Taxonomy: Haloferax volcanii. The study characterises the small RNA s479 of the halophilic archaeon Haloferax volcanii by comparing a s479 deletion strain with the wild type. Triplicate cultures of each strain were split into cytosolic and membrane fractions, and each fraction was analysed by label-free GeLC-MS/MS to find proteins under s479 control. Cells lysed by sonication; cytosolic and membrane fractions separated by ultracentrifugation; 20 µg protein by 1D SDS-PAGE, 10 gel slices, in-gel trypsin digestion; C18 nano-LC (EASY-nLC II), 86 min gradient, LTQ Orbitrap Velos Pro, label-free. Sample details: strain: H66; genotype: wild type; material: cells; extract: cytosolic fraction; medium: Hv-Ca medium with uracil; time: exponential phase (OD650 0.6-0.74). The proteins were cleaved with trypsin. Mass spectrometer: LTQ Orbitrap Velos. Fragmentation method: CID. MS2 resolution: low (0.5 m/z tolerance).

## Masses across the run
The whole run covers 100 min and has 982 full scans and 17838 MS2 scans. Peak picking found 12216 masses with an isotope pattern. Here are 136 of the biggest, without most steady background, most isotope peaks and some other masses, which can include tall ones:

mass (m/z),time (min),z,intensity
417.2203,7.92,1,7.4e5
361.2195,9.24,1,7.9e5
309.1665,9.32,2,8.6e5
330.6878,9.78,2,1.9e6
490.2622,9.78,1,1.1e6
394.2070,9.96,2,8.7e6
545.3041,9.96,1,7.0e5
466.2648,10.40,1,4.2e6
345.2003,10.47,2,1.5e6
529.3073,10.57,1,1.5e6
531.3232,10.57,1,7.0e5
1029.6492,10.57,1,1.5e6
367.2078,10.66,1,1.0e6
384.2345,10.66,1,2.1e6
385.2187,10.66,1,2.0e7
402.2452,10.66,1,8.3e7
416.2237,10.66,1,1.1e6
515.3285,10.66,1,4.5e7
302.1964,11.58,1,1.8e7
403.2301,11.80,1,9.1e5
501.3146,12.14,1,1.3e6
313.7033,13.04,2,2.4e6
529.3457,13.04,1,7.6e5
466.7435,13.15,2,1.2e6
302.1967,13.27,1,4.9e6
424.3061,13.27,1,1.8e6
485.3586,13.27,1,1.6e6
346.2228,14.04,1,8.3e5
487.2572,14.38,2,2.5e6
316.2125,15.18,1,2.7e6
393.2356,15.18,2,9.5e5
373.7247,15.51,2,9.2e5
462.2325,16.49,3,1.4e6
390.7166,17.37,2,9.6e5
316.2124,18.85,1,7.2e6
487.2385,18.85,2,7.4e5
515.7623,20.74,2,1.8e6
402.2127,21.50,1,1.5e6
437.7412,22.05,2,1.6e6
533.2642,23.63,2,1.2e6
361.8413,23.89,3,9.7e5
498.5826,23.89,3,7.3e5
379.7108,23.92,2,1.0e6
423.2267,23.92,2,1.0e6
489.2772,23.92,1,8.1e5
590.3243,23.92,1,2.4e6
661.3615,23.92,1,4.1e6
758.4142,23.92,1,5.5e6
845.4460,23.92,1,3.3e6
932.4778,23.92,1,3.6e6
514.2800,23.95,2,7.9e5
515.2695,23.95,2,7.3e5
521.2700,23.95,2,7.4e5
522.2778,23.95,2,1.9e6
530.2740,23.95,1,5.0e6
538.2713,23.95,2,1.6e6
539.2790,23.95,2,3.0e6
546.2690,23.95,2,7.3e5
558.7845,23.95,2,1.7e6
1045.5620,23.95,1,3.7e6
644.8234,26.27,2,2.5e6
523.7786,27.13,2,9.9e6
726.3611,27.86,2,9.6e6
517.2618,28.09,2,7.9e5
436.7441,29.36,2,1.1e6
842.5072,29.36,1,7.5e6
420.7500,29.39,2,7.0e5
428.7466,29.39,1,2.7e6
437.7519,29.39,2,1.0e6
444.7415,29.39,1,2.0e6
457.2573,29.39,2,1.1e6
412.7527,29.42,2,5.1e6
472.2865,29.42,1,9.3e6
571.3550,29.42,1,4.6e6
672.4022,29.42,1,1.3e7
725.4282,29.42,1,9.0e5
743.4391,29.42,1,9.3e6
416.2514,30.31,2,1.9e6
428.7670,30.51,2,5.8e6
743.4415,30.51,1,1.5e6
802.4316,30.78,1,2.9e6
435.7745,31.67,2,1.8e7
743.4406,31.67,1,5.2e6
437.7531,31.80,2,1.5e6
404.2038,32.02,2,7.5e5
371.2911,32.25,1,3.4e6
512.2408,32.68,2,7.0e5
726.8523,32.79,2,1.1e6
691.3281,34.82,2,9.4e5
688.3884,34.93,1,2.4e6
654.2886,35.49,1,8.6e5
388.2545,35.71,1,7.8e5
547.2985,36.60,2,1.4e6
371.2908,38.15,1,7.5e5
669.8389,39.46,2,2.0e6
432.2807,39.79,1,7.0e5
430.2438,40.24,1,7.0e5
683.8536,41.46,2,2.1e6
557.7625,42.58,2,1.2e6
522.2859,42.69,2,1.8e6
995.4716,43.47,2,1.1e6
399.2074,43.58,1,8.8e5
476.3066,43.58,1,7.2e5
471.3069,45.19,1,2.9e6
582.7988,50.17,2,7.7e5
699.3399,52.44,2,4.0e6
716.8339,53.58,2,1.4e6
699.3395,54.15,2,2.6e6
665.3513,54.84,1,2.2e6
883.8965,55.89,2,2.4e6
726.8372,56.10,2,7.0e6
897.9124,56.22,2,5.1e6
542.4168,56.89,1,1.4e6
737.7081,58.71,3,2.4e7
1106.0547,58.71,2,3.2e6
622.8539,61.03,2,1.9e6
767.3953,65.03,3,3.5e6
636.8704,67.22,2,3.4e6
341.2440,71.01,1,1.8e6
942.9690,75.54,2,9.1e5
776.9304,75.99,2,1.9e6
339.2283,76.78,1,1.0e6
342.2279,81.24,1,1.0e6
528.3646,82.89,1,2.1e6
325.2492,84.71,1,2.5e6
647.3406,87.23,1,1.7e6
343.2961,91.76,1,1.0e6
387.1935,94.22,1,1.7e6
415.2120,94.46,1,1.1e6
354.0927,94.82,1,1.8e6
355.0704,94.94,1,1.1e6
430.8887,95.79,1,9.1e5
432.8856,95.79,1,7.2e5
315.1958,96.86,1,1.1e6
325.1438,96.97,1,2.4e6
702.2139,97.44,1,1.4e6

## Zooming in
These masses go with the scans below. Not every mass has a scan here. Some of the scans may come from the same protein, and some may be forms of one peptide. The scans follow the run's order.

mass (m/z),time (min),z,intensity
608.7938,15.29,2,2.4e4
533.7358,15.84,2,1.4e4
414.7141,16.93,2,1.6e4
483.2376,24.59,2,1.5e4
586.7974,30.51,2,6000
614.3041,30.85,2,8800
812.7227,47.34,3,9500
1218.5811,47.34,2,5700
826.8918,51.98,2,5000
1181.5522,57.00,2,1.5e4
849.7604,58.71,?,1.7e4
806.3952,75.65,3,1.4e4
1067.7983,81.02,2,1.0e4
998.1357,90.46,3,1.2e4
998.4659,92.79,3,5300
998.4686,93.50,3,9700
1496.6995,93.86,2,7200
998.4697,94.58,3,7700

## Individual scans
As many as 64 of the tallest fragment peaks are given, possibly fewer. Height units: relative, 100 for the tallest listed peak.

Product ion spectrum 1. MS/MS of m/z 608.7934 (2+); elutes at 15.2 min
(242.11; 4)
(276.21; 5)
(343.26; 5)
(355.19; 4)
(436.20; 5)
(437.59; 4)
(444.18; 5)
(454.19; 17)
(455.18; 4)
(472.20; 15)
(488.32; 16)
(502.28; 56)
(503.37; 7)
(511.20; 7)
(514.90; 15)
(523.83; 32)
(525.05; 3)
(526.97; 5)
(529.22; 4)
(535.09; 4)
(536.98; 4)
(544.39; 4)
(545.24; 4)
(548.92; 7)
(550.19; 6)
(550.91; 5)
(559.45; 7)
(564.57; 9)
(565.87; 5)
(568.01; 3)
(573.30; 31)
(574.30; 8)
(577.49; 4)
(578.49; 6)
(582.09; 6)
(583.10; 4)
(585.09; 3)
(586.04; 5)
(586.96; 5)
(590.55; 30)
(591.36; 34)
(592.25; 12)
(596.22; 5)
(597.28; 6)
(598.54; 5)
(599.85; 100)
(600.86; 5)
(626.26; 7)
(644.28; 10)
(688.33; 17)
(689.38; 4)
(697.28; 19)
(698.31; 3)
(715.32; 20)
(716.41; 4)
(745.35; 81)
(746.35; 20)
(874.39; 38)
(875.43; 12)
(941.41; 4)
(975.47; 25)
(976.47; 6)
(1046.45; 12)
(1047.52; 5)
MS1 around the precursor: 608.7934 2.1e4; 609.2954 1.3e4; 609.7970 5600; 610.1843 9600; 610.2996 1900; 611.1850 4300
Fragment assignments: 276.21: y2 +TR, 502.28: y4 +PE, 573.30: y5 +A, 688.33: y6 +D, 745.35: y7 +G, 874.39: y8 +E, 975.47: y9 +T, 488.32: y9^2+, 1046.45: y10 +A, 523.83: y10^2+, 242.11: b3 +VAA, 343.26: b4 +T, 472.20: b5 +E, 529.22: b6 +G, 644.28: b7 +D, 715.32: b8 +A, 941.41: b10 +PE, 514.90: y10-H2O^2+, 454.19: b5-H2O, 511.20: b6-H2O, 626.26: b7-H2O, 697.28: b8-H2O, 444.18: a5, 599.85: precursor-H2O^2+, 455.18: b5-H2O iso1, 503.37: y4 iso1, 574.30: y5 iso1, 689.38: y6 iso1, 698.31: b8-H2O iso1, 716.41: b8 iso1, 746.35: y7 iso1, 875.43: y8 iso1, 976.47: y9 iso1, 1047.52: y10 iso1
Assignment: VAATEGDAPETR (prob. 99%)
From: TetR family transcriptional regulator (G3A49_14915, A0A6C0UUU6)

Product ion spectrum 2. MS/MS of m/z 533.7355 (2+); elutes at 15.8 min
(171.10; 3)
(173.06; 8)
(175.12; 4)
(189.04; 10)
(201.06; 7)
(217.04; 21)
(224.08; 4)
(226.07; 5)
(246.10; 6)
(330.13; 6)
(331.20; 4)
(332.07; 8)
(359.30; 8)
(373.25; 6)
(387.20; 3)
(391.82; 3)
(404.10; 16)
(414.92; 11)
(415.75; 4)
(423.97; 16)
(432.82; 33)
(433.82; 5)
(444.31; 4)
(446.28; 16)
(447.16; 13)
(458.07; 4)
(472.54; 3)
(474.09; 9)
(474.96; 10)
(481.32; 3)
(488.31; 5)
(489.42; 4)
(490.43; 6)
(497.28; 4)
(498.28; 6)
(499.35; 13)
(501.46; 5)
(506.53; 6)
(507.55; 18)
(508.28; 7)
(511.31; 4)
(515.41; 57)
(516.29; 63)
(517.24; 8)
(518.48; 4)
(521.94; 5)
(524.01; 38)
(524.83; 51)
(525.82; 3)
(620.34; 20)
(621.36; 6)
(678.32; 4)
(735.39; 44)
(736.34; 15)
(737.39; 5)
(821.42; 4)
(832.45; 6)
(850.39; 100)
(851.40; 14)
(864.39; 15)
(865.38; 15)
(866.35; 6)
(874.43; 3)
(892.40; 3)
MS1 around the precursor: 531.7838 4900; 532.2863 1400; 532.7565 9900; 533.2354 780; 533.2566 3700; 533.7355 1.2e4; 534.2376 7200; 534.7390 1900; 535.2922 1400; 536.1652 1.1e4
Fragment assignments: 175.12: y1 +R, 246.10: y2 +A, 359.30: y3 +L, 446.28: y4 +S, 620.34: y6 +SS, 735.39: y7 +D, 850.39: y8 +D, 217.04: b2 +SE, 332.07: b3 +D, 447.16: b4 +D, 821.42: b8, 892.40: b9 +A, 832.45: y8-H2O, 874.43: b9-H2O, 189.04: a2, 864.39: a9, 516.29: y5-NH3 or b5-H2O, 524.83: precursor-H2O^2+, 621.36: y6 iso1, 736.34: y7 iso1, 851.40: y8 iso1
Assignment: SEDDSSSLAR (prob. 99%)
From: Uncharacterized protein (FQA18_06415, A0A558GCD7)

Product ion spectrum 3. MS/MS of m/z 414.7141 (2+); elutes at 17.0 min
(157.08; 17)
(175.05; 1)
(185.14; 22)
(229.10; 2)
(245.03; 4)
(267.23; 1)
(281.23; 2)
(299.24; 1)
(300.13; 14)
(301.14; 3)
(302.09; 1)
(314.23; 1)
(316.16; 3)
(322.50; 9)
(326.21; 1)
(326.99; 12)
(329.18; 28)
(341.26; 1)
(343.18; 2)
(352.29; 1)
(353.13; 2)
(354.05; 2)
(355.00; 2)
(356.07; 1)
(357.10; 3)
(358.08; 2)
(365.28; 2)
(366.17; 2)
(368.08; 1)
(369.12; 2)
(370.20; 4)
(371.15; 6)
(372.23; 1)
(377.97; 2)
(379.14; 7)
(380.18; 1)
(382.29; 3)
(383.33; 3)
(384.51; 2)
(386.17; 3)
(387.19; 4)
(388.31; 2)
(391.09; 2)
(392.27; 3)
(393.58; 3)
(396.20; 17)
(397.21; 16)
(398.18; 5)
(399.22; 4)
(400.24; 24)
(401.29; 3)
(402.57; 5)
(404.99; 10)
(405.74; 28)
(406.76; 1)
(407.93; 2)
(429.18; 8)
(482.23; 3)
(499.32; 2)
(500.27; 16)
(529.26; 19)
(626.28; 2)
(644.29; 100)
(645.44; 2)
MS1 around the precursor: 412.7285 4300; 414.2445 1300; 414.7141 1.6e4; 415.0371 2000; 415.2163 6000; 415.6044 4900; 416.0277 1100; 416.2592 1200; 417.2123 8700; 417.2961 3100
Fragment assignments: 329.18: y3 +PGR, 400.24: y4 +A, 529.26: y5 +E, 644.29: y6 +D, 185.14: b2 +AL, 300.13: b3 +D, 429.18: b4 +E, 500.27: b5 +A, 482.23: b5-H2O, 157.08: a2 or y1-H2O, 405.74: precursor-H2O^2+, 645.44: y6 iso1
Assignment: ALDEAPGR (prob. 99%)
From: Large ribosomal subunit protein uL1 (rpl1, P41199)

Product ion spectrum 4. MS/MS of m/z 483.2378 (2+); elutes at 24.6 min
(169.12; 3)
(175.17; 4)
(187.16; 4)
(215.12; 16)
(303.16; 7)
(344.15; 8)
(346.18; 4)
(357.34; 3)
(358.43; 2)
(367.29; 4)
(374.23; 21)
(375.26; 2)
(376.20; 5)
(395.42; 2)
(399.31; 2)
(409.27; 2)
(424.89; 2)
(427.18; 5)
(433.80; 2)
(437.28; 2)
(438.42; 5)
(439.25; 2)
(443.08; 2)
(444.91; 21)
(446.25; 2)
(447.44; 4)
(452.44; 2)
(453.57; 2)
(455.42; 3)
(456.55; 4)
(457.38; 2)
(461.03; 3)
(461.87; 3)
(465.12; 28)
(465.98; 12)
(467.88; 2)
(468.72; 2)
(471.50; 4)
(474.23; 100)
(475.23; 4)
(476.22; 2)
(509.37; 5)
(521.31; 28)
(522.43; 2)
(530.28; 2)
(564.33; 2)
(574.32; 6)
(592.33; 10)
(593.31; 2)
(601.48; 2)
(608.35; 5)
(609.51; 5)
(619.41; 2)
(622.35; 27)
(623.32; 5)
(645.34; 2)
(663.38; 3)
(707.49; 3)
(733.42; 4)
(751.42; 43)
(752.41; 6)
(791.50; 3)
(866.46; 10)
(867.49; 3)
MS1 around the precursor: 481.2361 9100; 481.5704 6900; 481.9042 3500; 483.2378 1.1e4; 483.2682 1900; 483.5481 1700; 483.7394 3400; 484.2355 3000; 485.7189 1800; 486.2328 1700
Fragment assignments: 175.17: y1 +R, 303.16: y2 +Q, 374.23: y3 +A, 521.31: y4 +F, 622.35: y5 +T, 751.42: y6 +E, 376.20: y6^2+, 866.46: y7 +D, 215.12: b2 +VD, 344.15: b3 +E, 592.33: b5 +TF, 663.38: b6 +A, 791.50: b7 +Q, 733.42: y6-H2O, 427.18: b4-H2O, 574.32: b5-H2O, 645.34: b6-H2O, 187.16: a2, 474.23: precursor-H2O^2+, 375.26: y3 iso1, 522.43: y4 iso1, 593.31: b5 iso1, 623.32: y5 iso1, 752.41: y6 iso1, 867.49: y7 iso1
Assignment: VDETFAQR (prob. 99%)
From: Aconitate hydratase (JK351_12375, A0A8T5CD12)

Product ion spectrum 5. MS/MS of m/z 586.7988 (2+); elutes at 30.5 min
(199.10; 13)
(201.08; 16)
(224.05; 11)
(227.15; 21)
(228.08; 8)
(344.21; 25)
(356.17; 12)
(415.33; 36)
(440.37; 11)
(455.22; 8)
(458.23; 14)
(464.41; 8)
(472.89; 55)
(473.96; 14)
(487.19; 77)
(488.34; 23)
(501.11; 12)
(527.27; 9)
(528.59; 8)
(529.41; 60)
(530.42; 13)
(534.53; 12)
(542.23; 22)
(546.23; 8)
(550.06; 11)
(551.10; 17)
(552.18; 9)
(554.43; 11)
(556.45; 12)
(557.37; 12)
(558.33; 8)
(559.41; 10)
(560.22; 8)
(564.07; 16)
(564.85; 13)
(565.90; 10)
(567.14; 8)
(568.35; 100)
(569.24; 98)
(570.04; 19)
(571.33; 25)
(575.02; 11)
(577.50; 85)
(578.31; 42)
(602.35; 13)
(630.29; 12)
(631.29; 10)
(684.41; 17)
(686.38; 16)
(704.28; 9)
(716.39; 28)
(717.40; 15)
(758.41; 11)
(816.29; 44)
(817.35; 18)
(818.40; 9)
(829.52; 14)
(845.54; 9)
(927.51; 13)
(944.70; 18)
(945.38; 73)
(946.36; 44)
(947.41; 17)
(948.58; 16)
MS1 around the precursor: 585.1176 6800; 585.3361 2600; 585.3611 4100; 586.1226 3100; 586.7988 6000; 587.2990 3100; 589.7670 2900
Fragment assignments: 487.19: y4, 602.35: y5 +D, 716.39: y6 +N, 829.52: y7 +L, 415.33: y7^2+, 472.89: y8^2+ +D, 529.41: y9^2+ +L, 344.21: b3 +DLD, 571.33: b5 +LN, 686.38: b6 +D, 927.51: y8-NH3, 201.08: a2, 577.50: precursor-H2O^2+, 488.34: y4 iso1, 717.40: y6 iso1
Assignment: DLDLNDPSKR (prob. 99%)
From: Large ribosomal subunit protein uL1 (rpl1, P41199)

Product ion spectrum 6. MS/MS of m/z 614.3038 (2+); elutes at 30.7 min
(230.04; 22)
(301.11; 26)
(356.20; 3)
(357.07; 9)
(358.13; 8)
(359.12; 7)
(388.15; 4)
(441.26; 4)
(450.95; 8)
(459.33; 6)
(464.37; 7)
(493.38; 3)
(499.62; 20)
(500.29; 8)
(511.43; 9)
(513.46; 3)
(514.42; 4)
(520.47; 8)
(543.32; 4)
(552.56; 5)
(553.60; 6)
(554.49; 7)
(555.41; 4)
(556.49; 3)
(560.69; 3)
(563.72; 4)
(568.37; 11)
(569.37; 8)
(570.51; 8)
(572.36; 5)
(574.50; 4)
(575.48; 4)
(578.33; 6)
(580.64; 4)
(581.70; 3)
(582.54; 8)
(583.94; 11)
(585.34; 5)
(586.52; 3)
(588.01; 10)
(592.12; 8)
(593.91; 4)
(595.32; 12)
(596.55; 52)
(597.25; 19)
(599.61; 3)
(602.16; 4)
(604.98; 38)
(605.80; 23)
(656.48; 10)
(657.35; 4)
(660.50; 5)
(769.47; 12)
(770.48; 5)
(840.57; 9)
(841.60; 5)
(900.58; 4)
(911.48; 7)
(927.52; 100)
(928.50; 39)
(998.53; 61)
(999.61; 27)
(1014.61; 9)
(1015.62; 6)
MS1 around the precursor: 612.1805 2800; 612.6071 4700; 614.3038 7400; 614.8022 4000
Fragment assignments: 568.37: y4, 927.52: y7 +PYV, 464.37: y7^2+, 998.53: y8 +A, 230.04: b2 +TQ, 301.11: b3 +A, 660.50: b6 +PYV, 543.32: b5-H2O, 604.98: precursor-H2O^2+, 928.50: y7 iso1, 999.61: y8 iso1
Assignment: TQAPYVETYR (prob. 90%)
From: TetR family transcriptional regulator (G3A49_14915, A0A6C0UUU6)

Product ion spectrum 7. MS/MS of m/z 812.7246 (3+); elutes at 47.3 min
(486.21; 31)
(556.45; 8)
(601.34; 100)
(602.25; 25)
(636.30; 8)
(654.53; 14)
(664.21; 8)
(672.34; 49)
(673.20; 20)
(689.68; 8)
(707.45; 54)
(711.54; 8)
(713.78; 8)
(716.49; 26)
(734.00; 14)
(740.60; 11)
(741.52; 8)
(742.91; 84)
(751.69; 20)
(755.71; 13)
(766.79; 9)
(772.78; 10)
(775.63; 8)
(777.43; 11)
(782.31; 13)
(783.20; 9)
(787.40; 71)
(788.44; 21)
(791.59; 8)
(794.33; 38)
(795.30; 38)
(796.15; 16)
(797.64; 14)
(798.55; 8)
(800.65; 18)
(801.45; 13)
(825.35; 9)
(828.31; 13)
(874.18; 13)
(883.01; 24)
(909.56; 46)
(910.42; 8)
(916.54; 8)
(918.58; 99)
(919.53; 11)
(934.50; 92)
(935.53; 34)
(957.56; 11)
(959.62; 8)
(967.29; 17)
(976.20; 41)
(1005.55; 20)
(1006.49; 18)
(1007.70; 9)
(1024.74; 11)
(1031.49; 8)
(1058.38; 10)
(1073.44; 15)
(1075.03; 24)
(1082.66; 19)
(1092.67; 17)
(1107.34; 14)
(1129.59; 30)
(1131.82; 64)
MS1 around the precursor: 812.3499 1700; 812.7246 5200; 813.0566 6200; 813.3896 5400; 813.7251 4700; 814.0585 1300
Fragment assignments: 601.34: y5, 672.34: y6 +A, 787.40: y7 +D, 934.50: y8 +F, 1005.55: y9 +A, 1092.67: y10 +S, 654.53: y12^2+ +SQ, 740.60: y14^2+ +TA, 976.20: y19^2+, 486.21: b5, 1129.59: b12, 716.49: b15^2+ +SQS, 825.35: b17^2+ +AF, 883.01: b18^2+ +D, 918.58: b19^2+ +A, 1131.82: b23^2+, 916.54: y8-H2O, 556.45: b12-H2O^2+, 707.45: b15-H2O^2+, 742.91: b16-H2O^2+, 909.56: b19-H2O^2+, 602.25: y5 iso1, 673.20: y6 iso1, 788.44: y7 iso1, 935.53: y8 iso1
Assignment: VAVTDPSGTETASQSAFDAPTEVR (prob. 90%)
From: TetR family transcriptional regulator (G3A49_14915, A0A6C0UUU6)

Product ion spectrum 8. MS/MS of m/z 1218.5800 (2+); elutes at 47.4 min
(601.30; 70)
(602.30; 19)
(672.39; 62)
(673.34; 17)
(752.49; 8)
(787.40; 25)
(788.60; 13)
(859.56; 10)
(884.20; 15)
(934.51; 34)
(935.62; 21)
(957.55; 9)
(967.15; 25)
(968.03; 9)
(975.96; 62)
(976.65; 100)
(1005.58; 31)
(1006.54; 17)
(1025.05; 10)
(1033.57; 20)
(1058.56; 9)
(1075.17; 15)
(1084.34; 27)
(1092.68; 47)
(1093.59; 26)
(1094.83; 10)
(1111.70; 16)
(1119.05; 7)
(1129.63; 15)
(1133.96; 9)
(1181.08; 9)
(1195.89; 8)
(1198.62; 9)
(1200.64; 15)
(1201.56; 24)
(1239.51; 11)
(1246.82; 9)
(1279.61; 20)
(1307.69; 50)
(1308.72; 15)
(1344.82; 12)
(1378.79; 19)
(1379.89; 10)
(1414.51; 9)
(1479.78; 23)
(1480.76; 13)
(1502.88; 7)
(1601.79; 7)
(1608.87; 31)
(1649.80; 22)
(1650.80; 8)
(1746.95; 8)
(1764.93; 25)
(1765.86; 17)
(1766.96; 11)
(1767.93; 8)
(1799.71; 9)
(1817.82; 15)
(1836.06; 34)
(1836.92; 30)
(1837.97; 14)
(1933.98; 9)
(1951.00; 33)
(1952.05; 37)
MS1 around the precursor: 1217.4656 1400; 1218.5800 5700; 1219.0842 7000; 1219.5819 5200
The same neutral mass as scan 7, at another charge and at about the same time. Recurring here: scan 7's b12, y5, y6, y7, y8, y9, y10 and y19^2+.
Fragment assignments: 601.30: y5, 672.39: y6 +A, 787.40: y7 +D, 934.51: y8 +F, 1005.58: y9 +A, 1092.68: y10 +S, 1307.69: y12 +SQ, 1378.79: y13 +A, 1479.78: y14 +T, 1608.87: y15 +E, 884.20: y17^2+ +GT, 1951.00: y19 +PS, 975.96: y19^2+, 1033.57: y20^2+ +D, 1084.34: y21^2+ +T, 957.55: b10, 1058.56: b11 +T, 1129.63: b12 +A, 1344.82: b14 +SQ, 1502.88: b16 +SA, 1649.80: b17 +F, 1764.93: b18 +D, 1836.06: b19 +A, 1933.98: y19-NH3, 1075.17: y21-H2O^2+, 1111.70: b12-H2O, 1198.62: b13-H2O, 1746.95: b18-H2O, 1817.82: b19-H2O, 602.30: y5 iso1, 673.34: y6 iso1, 788.60: y7 iso1, 935.62: y8 iso1, 1006.54: y9 iso1, 1093.59: y10 iso1, 1308.72: y12 iso1, 1379.89: y13 iso1, 1480.76: y14 iso1, 1650.80: b17 iso1, 1765.86: b18 iso1, 1836.92: b19 iso1, 1952.05: y19 iso1
Assignment: VAVTDPSGTETASQSAFDAPTEVR (prob. 99%)
From: TetR family transcriptional regulator (G3A49_14915, A0A6C0UUU6)

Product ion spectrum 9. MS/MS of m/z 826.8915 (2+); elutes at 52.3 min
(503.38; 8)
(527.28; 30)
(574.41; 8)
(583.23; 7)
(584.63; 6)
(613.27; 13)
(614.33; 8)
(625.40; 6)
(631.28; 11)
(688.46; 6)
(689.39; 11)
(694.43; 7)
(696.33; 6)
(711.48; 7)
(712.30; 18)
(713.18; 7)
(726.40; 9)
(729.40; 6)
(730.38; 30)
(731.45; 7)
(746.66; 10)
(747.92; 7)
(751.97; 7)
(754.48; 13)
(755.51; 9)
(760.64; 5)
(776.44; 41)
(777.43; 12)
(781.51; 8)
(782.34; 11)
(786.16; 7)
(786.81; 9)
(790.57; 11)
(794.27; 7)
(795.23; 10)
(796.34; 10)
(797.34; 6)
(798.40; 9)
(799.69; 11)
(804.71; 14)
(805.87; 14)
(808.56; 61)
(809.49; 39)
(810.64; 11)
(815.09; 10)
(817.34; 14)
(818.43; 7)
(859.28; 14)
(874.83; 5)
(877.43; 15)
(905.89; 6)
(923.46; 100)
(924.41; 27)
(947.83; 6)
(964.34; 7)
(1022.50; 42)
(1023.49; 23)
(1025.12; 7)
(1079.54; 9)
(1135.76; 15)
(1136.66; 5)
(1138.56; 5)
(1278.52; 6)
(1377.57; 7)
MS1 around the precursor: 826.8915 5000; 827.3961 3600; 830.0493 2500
Fragment assignments: 503.38: y4, 574.41: y5 +A, 689.39: y6 +D, 776.44: y7 +S, 923.46: y8 +F, 1022.50: y9 +V, 1135.76: y10 +L, 747.92: y13^2+ +DDE, 631.28: b6, 730.38: b7 +V, 877.43: b8 +F, 964.34: b9 +S, 1079.54: b10 +D, 1278.52: b12 +AQ, 1377.57: b13 +V, 613.27: b6-H2O, 712.30: b7-H2O, 713.18: b7-H2O iso1, 731.45: b7 iso1, 777.43: y7 iso1, 924.41: y8 iso1, 1023.49: y9 iso1, 1136.66: y10 iso1
Assignment: TGDDELVFSDAQVTR (prob. 99%)
From: Nascent polypeptide-associated complex protein (nac, A0A8T5C6I8)

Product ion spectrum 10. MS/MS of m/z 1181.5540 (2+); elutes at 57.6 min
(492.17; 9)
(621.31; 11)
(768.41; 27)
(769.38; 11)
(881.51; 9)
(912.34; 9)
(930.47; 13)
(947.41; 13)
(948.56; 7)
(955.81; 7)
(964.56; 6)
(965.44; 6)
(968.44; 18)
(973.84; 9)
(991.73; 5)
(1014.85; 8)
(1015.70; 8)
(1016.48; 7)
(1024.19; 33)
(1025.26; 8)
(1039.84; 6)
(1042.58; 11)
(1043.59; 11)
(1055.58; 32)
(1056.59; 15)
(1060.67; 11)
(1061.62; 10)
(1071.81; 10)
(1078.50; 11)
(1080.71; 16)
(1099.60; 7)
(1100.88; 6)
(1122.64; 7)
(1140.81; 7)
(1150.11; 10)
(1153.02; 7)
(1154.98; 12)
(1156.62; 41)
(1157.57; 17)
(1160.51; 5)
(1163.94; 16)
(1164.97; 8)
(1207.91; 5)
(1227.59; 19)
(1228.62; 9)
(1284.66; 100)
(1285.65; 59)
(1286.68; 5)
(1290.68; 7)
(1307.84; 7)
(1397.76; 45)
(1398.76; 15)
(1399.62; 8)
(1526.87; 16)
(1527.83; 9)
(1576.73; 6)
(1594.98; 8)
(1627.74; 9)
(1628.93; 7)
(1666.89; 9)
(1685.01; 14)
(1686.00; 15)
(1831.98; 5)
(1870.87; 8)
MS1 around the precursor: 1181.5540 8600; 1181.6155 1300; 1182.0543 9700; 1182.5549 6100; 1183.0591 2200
Fragment assignments: 492.17: y4, 621.31: y5 +E, 768.41: y6 +F, 881.51: y7 +L, 968.44: y8 +S, 1055.58: y9 +S, 1156.62: y10 +T, 1227.59: y11 +A, 1284.66: y12 +G, 1397.76: y13 +L, 1526.87: y14 +E, 1627.74: y15 +T, 1685.01: y16 +G, 1831.98: y17 +M[Oxidation], 973.84: y18^2+ +N, 1024.19: y19^2+ +T, 1080.71: y20^2+ +I, 965.44: b9, 1078.50: b10 +L, 1307.84: b13 +GAT, 1594.98: b16 +SSL, 1870.87: b18 +FE, 1666.89: y16-H2O, 964.56: y18-H2O^2+, 1071.81: y20-H2O^2+, 947.41: b9-H2O, 1060.67: b10-H2O, 1290.68: b13-NH3, 1576.73: b16-H2O, 769.38: y6 iso1, 1056.59: y9 iso1, 1157.57: y10 iso1, 1228.62: y11 iso1, 1285.65: y12 iso1, 1398.76: y13 iso1, 1527.83: y14 iso1, 1628.93: y15 iso1, 1686.00: y16 iso1
Assignment: TTITNM[Oxidation]GTELGATSSLFETDEK (prob. 99%)
From: Aconitate hydratase (JK351_12375, A0A8T5CD12)

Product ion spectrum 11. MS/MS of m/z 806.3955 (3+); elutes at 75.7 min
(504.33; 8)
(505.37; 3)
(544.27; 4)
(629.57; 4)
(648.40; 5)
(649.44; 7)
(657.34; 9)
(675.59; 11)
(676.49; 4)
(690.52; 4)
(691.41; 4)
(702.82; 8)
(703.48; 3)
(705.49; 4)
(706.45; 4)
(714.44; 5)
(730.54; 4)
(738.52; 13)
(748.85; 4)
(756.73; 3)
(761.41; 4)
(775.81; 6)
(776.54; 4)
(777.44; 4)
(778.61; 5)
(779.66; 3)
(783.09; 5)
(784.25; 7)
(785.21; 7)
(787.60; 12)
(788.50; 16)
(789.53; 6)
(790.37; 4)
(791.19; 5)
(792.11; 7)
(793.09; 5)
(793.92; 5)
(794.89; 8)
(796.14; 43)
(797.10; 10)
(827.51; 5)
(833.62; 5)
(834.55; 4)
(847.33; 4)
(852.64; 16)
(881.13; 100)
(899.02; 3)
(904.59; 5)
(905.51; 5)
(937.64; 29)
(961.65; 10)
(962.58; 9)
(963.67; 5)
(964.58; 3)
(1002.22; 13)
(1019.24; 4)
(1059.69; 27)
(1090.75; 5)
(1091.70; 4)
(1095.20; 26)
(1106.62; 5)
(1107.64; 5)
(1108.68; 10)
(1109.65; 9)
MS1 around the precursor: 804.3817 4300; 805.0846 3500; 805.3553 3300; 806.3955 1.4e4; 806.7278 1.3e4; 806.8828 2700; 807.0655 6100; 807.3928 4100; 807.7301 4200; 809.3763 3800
Fragment assignments: 738.52: y14^2+, 796.14: y15^2+ +D, 852.64: y16^2+ +L, 881.13: y17^2+ +G, 937.64: y18^2+ +L, 1002.22: y19^2+ +E, 1059.69: y20^2+ +D, 1095.20: y21^2+ +A, 544.27: b5, 657.34: b6 +L, 714.44: b7 +G, 827.51: b8 +L
Assignment: DLADELGLDAPGVELPDKYDGSK (prob. 90%)
From: Aconitate hydratase (JK351_12375, A0A8T5CD12)

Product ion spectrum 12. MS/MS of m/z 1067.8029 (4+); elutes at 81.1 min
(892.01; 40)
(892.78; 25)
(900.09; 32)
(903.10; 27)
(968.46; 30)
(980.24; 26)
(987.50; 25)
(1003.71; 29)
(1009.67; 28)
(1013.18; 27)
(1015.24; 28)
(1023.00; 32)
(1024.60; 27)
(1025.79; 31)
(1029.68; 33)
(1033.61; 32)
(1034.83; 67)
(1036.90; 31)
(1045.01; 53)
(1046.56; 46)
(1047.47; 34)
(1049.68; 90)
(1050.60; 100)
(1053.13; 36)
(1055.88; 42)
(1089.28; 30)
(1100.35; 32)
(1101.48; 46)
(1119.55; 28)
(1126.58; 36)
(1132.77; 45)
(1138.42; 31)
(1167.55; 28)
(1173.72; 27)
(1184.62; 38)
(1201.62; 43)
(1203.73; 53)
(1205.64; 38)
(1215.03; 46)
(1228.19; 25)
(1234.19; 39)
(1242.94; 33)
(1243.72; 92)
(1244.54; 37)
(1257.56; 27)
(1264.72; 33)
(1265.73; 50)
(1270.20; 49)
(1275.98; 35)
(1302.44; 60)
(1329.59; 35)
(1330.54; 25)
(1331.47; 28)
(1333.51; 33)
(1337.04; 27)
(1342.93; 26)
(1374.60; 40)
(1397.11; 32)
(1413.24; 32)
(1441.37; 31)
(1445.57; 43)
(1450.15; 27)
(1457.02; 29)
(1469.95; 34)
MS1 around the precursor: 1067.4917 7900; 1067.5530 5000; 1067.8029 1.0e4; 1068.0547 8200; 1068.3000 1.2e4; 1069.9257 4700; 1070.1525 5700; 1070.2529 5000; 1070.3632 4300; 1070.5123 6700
Fragment assignments: no ion series assigned
Assignment: unknown

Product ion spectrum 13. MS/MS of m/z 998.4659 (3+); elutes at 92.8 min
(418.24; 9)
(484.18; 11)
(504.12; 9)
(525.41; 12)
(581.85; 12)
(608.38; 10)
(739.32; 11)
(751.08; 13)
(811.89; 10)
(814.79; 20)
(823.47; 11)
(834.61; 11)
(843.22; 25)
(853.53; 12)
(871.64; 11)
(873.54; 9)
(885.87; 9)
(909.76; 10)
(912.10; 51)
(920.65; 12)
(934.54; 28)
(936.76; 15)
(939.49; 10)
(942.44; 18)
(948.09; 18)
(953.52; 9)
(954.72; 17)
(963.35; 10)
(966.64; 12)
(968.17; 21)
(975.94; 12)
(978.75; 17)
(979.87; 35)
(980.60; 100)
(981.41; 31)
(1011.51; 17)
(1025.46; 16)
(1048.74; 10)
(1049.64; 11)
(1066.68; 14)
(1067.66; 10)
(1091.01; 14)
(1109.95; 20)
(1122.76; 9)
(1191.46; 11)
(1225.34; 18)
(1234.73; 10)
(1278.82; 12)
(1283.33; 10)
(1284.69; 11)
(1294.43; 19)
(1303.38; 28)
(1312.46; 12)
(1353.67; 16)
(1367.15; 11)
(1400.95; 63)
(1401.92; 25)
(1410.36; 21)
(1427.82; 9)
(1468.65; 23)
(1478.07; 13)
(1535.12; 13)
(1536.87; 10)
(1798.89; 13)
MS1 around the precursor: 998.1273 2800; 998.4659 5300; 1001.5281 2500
Fragment assignments: 979.87: y8, 1066.68: y9 +S, 948.09: y17^2+, 1283.33: y23^2+, 1427.82: b13, 814.79: b15^2+ +AE, 1049.64: y9-NH3, 525.41: b5-H2O, 1400.95: b26-H2O^2+, 1067.66: y9 iso1
Assignment: IEQGDDVEIVDDVAEAVESGQEEFTIR at M+1 (prob. 50%); alternatively IEQGDDVEIVDDVAEAVESGQ[Deamidated]EEFTIR (prob. 10%); alternatively something else (prob. 40%)
Either deamidation, or the instrument picked a heavier isotope.
From: Aconitate hydratase (JK351_12375, A0A8T5CD12), if the peptide is right

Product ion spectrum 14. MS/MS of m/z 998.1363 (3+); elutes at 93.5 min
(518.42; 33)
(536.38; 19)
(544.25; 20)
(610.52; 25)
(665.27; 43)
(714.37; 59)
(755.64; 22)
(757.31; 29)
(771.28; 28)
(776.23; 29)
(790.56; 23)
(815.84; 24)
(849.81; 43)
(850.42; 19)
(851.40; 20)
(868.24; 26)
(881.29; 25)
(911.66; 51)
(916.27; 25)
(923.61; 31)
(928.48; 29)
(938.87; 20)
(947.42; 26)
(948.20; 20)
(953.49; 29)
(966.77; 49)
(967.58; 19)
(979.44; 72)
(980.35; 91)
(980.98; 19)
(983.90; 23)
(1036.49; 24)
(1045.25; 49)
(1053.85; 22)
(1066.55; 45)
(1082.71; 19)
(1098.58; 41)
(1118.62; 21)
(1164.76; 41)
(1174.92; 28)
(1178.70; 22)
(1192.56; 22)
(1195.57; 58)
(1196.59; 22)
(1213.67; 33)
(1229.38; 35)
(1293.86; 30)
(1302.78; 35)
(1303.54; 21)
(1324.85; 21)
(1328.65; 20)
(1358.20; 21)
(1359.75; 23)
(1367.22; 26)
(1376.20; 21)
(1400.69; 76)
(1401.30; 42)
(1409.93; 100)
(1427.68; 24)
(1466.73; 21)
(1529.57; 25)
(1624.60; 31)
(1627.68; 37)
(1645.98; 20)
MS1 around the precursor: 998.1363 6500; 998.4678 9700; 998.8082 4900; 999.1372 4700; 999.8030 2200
Fragment assignments: 536.38: y4, 665.27: y5 +E, 979.44: y8 +GQE, 1066.55: y9 +S, 1195.57: y10 +E, 1118.62: y20^2+, 757.31: b7, 1098.58: b10 +EIV, 1213.67: b11 +D, 1328.65: b12 +D, 1427.68: b13 +V, 714.37: b13^2+, 1627.68: b15 +AE, 849.81: b16^2+ +A, 1164.76: b22^2+, 1229.38: b23^2+ +E, 1302.78: b24^2+ +F, 1409.93: b26^2+ +TI, 1293.86: b24-H2O^2+, 1400.69: b26-H2O^2+, 1196.59: y10 iso1
Assignment: IEQGDDVEIVDDVAEAVESGQEEFTIR (prob. 90%)
From: Aconitate hydratase (JK351_12375, A0A8T5CD12)

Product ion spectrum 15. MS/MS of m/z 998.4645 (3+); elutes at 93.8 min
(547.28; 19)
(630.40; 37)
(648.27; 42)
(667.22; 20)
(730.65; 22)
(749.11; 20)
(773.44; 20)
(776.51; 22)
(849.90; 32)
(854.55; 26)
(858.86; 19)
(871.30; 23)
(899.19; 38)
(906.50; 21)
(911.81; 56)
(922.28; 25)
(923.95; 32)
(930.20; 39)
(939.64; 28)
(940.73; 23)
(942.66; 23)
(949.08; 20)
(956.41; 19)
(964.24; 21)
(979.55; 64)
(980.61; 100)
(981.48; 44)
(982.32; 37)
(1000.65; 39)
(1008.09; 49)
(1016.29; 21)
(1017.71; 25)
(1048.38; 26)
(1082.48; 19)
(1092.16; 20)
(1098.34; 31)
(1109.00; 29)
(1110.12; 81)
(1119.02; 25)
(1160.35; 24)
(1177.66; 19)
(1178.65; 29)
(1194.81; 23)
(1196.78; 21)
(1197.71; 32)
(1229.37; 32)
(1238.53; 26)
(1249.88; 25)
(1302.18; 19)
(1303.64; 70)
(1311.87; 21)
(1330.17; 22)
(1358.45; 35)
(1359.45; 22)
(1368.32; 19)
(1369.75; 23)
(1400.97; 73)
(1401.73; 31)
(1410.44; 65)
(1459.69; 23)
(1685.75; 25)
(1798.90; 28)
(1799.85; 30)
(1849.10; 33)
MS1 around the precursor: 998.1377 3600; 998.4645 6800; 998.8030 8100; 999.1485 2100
Fragment assignments: 980.61: y8, 1119.02: y20^2+, 1098.34: b10, 849.90: b16^2+, 899.19: b17^2+ +V, 964.24: b18^2+ +E, 1229.37: b23^2+, 1410.44: b26^2+ +FTI, 906.50: y7-NH3, 939.64: y17-H2O^2+, 648.27: y11^2+ or y5-NH3, 981.48: y8 iso1
Assignment: IEQGDDVEIVDDVAEAVESGQ[Deamidated]EEFTIR (prob. 30%); alternatively IEQ[Deamidated]GDDVEIVDDVAEAVESGQEEFTIR (prob. 10%); alternatively something else (prob. 60%)
Same sequence; the site is what is uncertain.
From: Aconitate hydratase (JK351_12375, A0A8T5CD12), if the peptide is right

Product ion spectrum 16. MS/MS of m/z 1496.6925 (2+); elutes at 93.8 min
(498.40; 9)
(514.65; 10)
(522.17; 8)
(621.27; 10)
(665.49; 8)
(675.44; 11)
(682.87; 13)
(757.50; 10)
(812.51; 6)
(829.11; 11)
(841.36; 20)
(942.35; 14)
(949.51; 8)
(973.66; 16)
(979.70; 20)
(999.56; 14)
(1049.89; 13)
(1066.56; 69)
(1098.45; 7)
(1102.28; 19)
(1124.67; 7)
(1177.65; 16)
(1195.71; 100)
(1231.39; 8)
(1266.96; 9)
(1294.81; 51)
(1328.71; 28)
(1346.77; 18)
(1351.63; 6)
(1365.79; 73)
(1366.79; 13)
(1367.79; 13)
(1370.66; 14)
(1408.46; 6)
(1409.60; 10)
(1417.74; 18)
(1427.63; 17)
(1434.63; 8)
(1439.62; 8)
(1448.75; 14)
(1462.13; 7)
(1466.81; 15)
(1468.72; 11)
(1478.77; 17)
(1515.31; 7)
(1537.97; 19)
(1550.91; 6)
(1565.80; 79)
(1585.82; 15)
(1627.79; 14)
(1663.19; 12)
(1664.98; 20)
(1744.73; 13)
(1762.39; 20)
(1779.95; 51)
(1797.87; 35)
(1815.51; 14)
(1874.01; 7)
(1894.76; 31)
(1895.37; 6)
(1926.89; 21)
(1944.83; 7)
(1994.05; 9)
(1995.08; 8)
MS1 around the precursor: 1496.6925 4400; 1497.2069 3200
Same neutral mass as scan 14, in a different charge state and at about the same time. The peaks in common include that scan's b10, b12, b13, b15, y5, y8, y9 and y10.
Fragment assignments: 665.49: y5, 979.70: y8 +GQE, 1066.56: y9 +S, 1195.71: y10 +E, 1294.81: y11 +V, 1365.79: y12 +A, 1565.80: y14 +AE, 1664.98: y15 +V, 1779.95: y16 +D, 1894.76: y17 +D, 1994.05: y18 +V, 757.50: b7, 999.56: b9 +EI, 1098.45: b10 +V, 1328.71: b12 +DD, 1427.63: b13 +V, 1627.79: b15 +AE, 1797.87: b17 +AV, 1926.89: b18 +E, 1177.65: y10-H2O, 1409.60: b13-H2O, 1366.79: y12 iso1, 1995.08: y18 iso1
Assignment: IEQGDDVEIVDDVAEAVESGQEEFTIR (prob. 90%)
From: Aconitate hydratase (JK351_12375, A0A8T5CD12)

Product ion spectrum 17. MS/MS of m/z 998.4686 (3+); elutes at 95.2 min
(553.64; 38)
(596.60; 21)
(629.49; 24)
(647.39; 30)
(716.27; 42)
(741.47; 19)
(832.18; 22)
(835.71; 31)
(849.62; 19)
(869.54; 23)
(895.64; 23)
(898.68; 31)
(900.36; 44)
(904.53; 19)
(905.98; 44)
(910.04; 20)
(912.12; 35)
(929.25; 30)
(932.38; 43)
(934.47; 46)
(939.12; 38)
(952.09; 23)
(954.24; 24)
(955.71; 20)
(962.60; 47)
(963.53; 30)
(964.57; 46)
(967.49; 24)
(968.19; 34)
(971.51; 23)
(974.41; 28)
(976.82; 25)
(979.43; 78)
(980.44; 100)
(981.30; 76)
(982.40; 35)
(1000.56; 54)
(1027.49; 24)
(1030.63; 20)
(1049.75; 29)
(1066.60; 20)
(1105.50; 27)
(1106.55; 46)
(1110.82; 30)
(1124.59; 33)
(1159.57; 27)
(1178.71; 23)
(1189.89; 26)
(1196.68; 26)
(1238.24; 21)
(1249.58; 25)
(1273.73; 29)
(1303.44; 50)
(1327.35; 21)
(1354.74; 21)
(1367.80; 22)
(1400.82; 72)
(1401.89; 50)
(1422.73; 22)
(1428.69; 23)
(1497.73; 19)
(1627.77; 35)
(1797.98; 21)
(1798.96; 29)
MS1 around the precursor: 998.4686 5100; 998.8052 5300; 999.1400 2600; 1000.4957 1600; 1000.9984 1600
Fragment assignments: 979.43: y8, 1066.60: y9 +S, 1000.56: b9, 1428.69: b13, 1798.96: b17, 900.36: b17^2+, 964.57: b18^2+ +E, 1303.44: b24^2+, 904.53: y7-H2O, 1196.68: b11-H2O, 955.71: b18-H2O^2+, 1027.49: b20-H2O^2+, 741.47: b14-H2O^2+ or b7-NH3
Assignment: IEQ[Deamidated]GDDVEIVDDVAEAVESGQEEFTIR (prob. 25%); alternatively IEQGDDVEIVDDVAEAVESGQEEFTIR at M+1 (prob. 10%); alternatively something else (prob. 65%)
From: Aconitate hydratase (JK351_12375, A0A8T5CD12), if the peptide is right

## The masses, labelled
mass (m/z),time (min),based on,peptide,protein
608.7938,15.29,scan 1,VAATEGDAPETR,TetR family transcriptional regulator (A0A6C0UUU6)
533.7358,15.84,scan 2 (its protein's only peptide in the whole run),SEDDSSSLAR,Uncharacterized protein (A0A558GCD7) (rests on one peptide)
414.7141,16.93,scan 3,ALDEAPGR,rpl1
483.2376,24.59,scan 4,VDETFAQR,Aconitate hydratase (A0A8T5CD12)
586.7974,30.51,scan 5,DLDLNDPSKR,rpl1
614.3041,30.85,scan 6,TQAPYVETYR,TetR family transcriptional regulator (A0A6C0UUU6)
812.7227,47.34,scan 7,VAVTDPSGTETASQSAFDAPTEVR,TetR family transcriptional regulator (A0A6C0UUU6)
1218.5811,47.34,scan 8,VAVTDPSGTETASQSAFDAPTEVR,TetR family transcriptional regulator (A0A6C0UUU6)
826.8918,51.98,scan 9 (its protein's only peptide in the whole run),TGDDELVFSDAQVTR,nac (rests on one peptide)
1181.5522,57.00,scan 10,TTITNM[Oxidation]GTELGATSSLFETDEK,Aconitate hydratase (A0A8T5CD12)
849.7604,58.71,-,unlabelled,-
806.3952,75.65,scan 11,DLADELGLDAPGVELPDKYDGSK,Aconitate hydratase (A0A8T5CD12)
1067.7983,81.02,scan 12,unlabelled,-
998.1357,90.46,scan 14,IEQGDDVEIVDDVAEAVESGQEEFTIR,Aconitate hydratase (A0A8T5CD12)
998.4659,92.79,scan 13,IEQGDDVEIVDDVAEAVESGQEEFTIR at M+1 (only a guess),"Aconitate hydratase (A0A8T5CD12), if the peptide is right"
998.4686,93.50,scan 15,IEQGDDVEIVDDVAEAVESGQ[Deamidated]EEFTIR (only a guess),"Aconitate hydratase (A0A8T5CD12), if the peptide is right"
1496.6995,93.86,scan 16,IEQGDDVEIVDDVAEAVESGQEEFTIR,Aconitate hydratase (A0A8T5CD12)
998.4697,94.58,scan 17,IEQ[Deamidated]GDDVEIVDDVAEAVESGQEEFTIR (only a guess),"Aconitate hydratase (A0A8T5CD12), if the peptide is right"

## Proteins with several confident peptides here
- Scans 1, 6, 7 and 8: 3 peptides of TetR family transcriptional regulator (G3A49_14915, A0A6C0UUU6). These scans cover residues 77-88, 118-127 and 178-201 of its 219 residues.
- Scans 3 and 5: 2 peptides of Large ribosomal subunit protein uL1 (rpl1, P41199). These scans cover residues 12-19 and 33-42 of its 212 residues.
- Scans 4, 10, 11, 14 and 16: 4 peptides of Aconitate hydratase (JK351_12375, A0A8T5CD12). These scans cover residues 208-229, 414-436, 511-518 and 585-611 of its 654 residues. Scans 13, 15 and 17 may belong here too.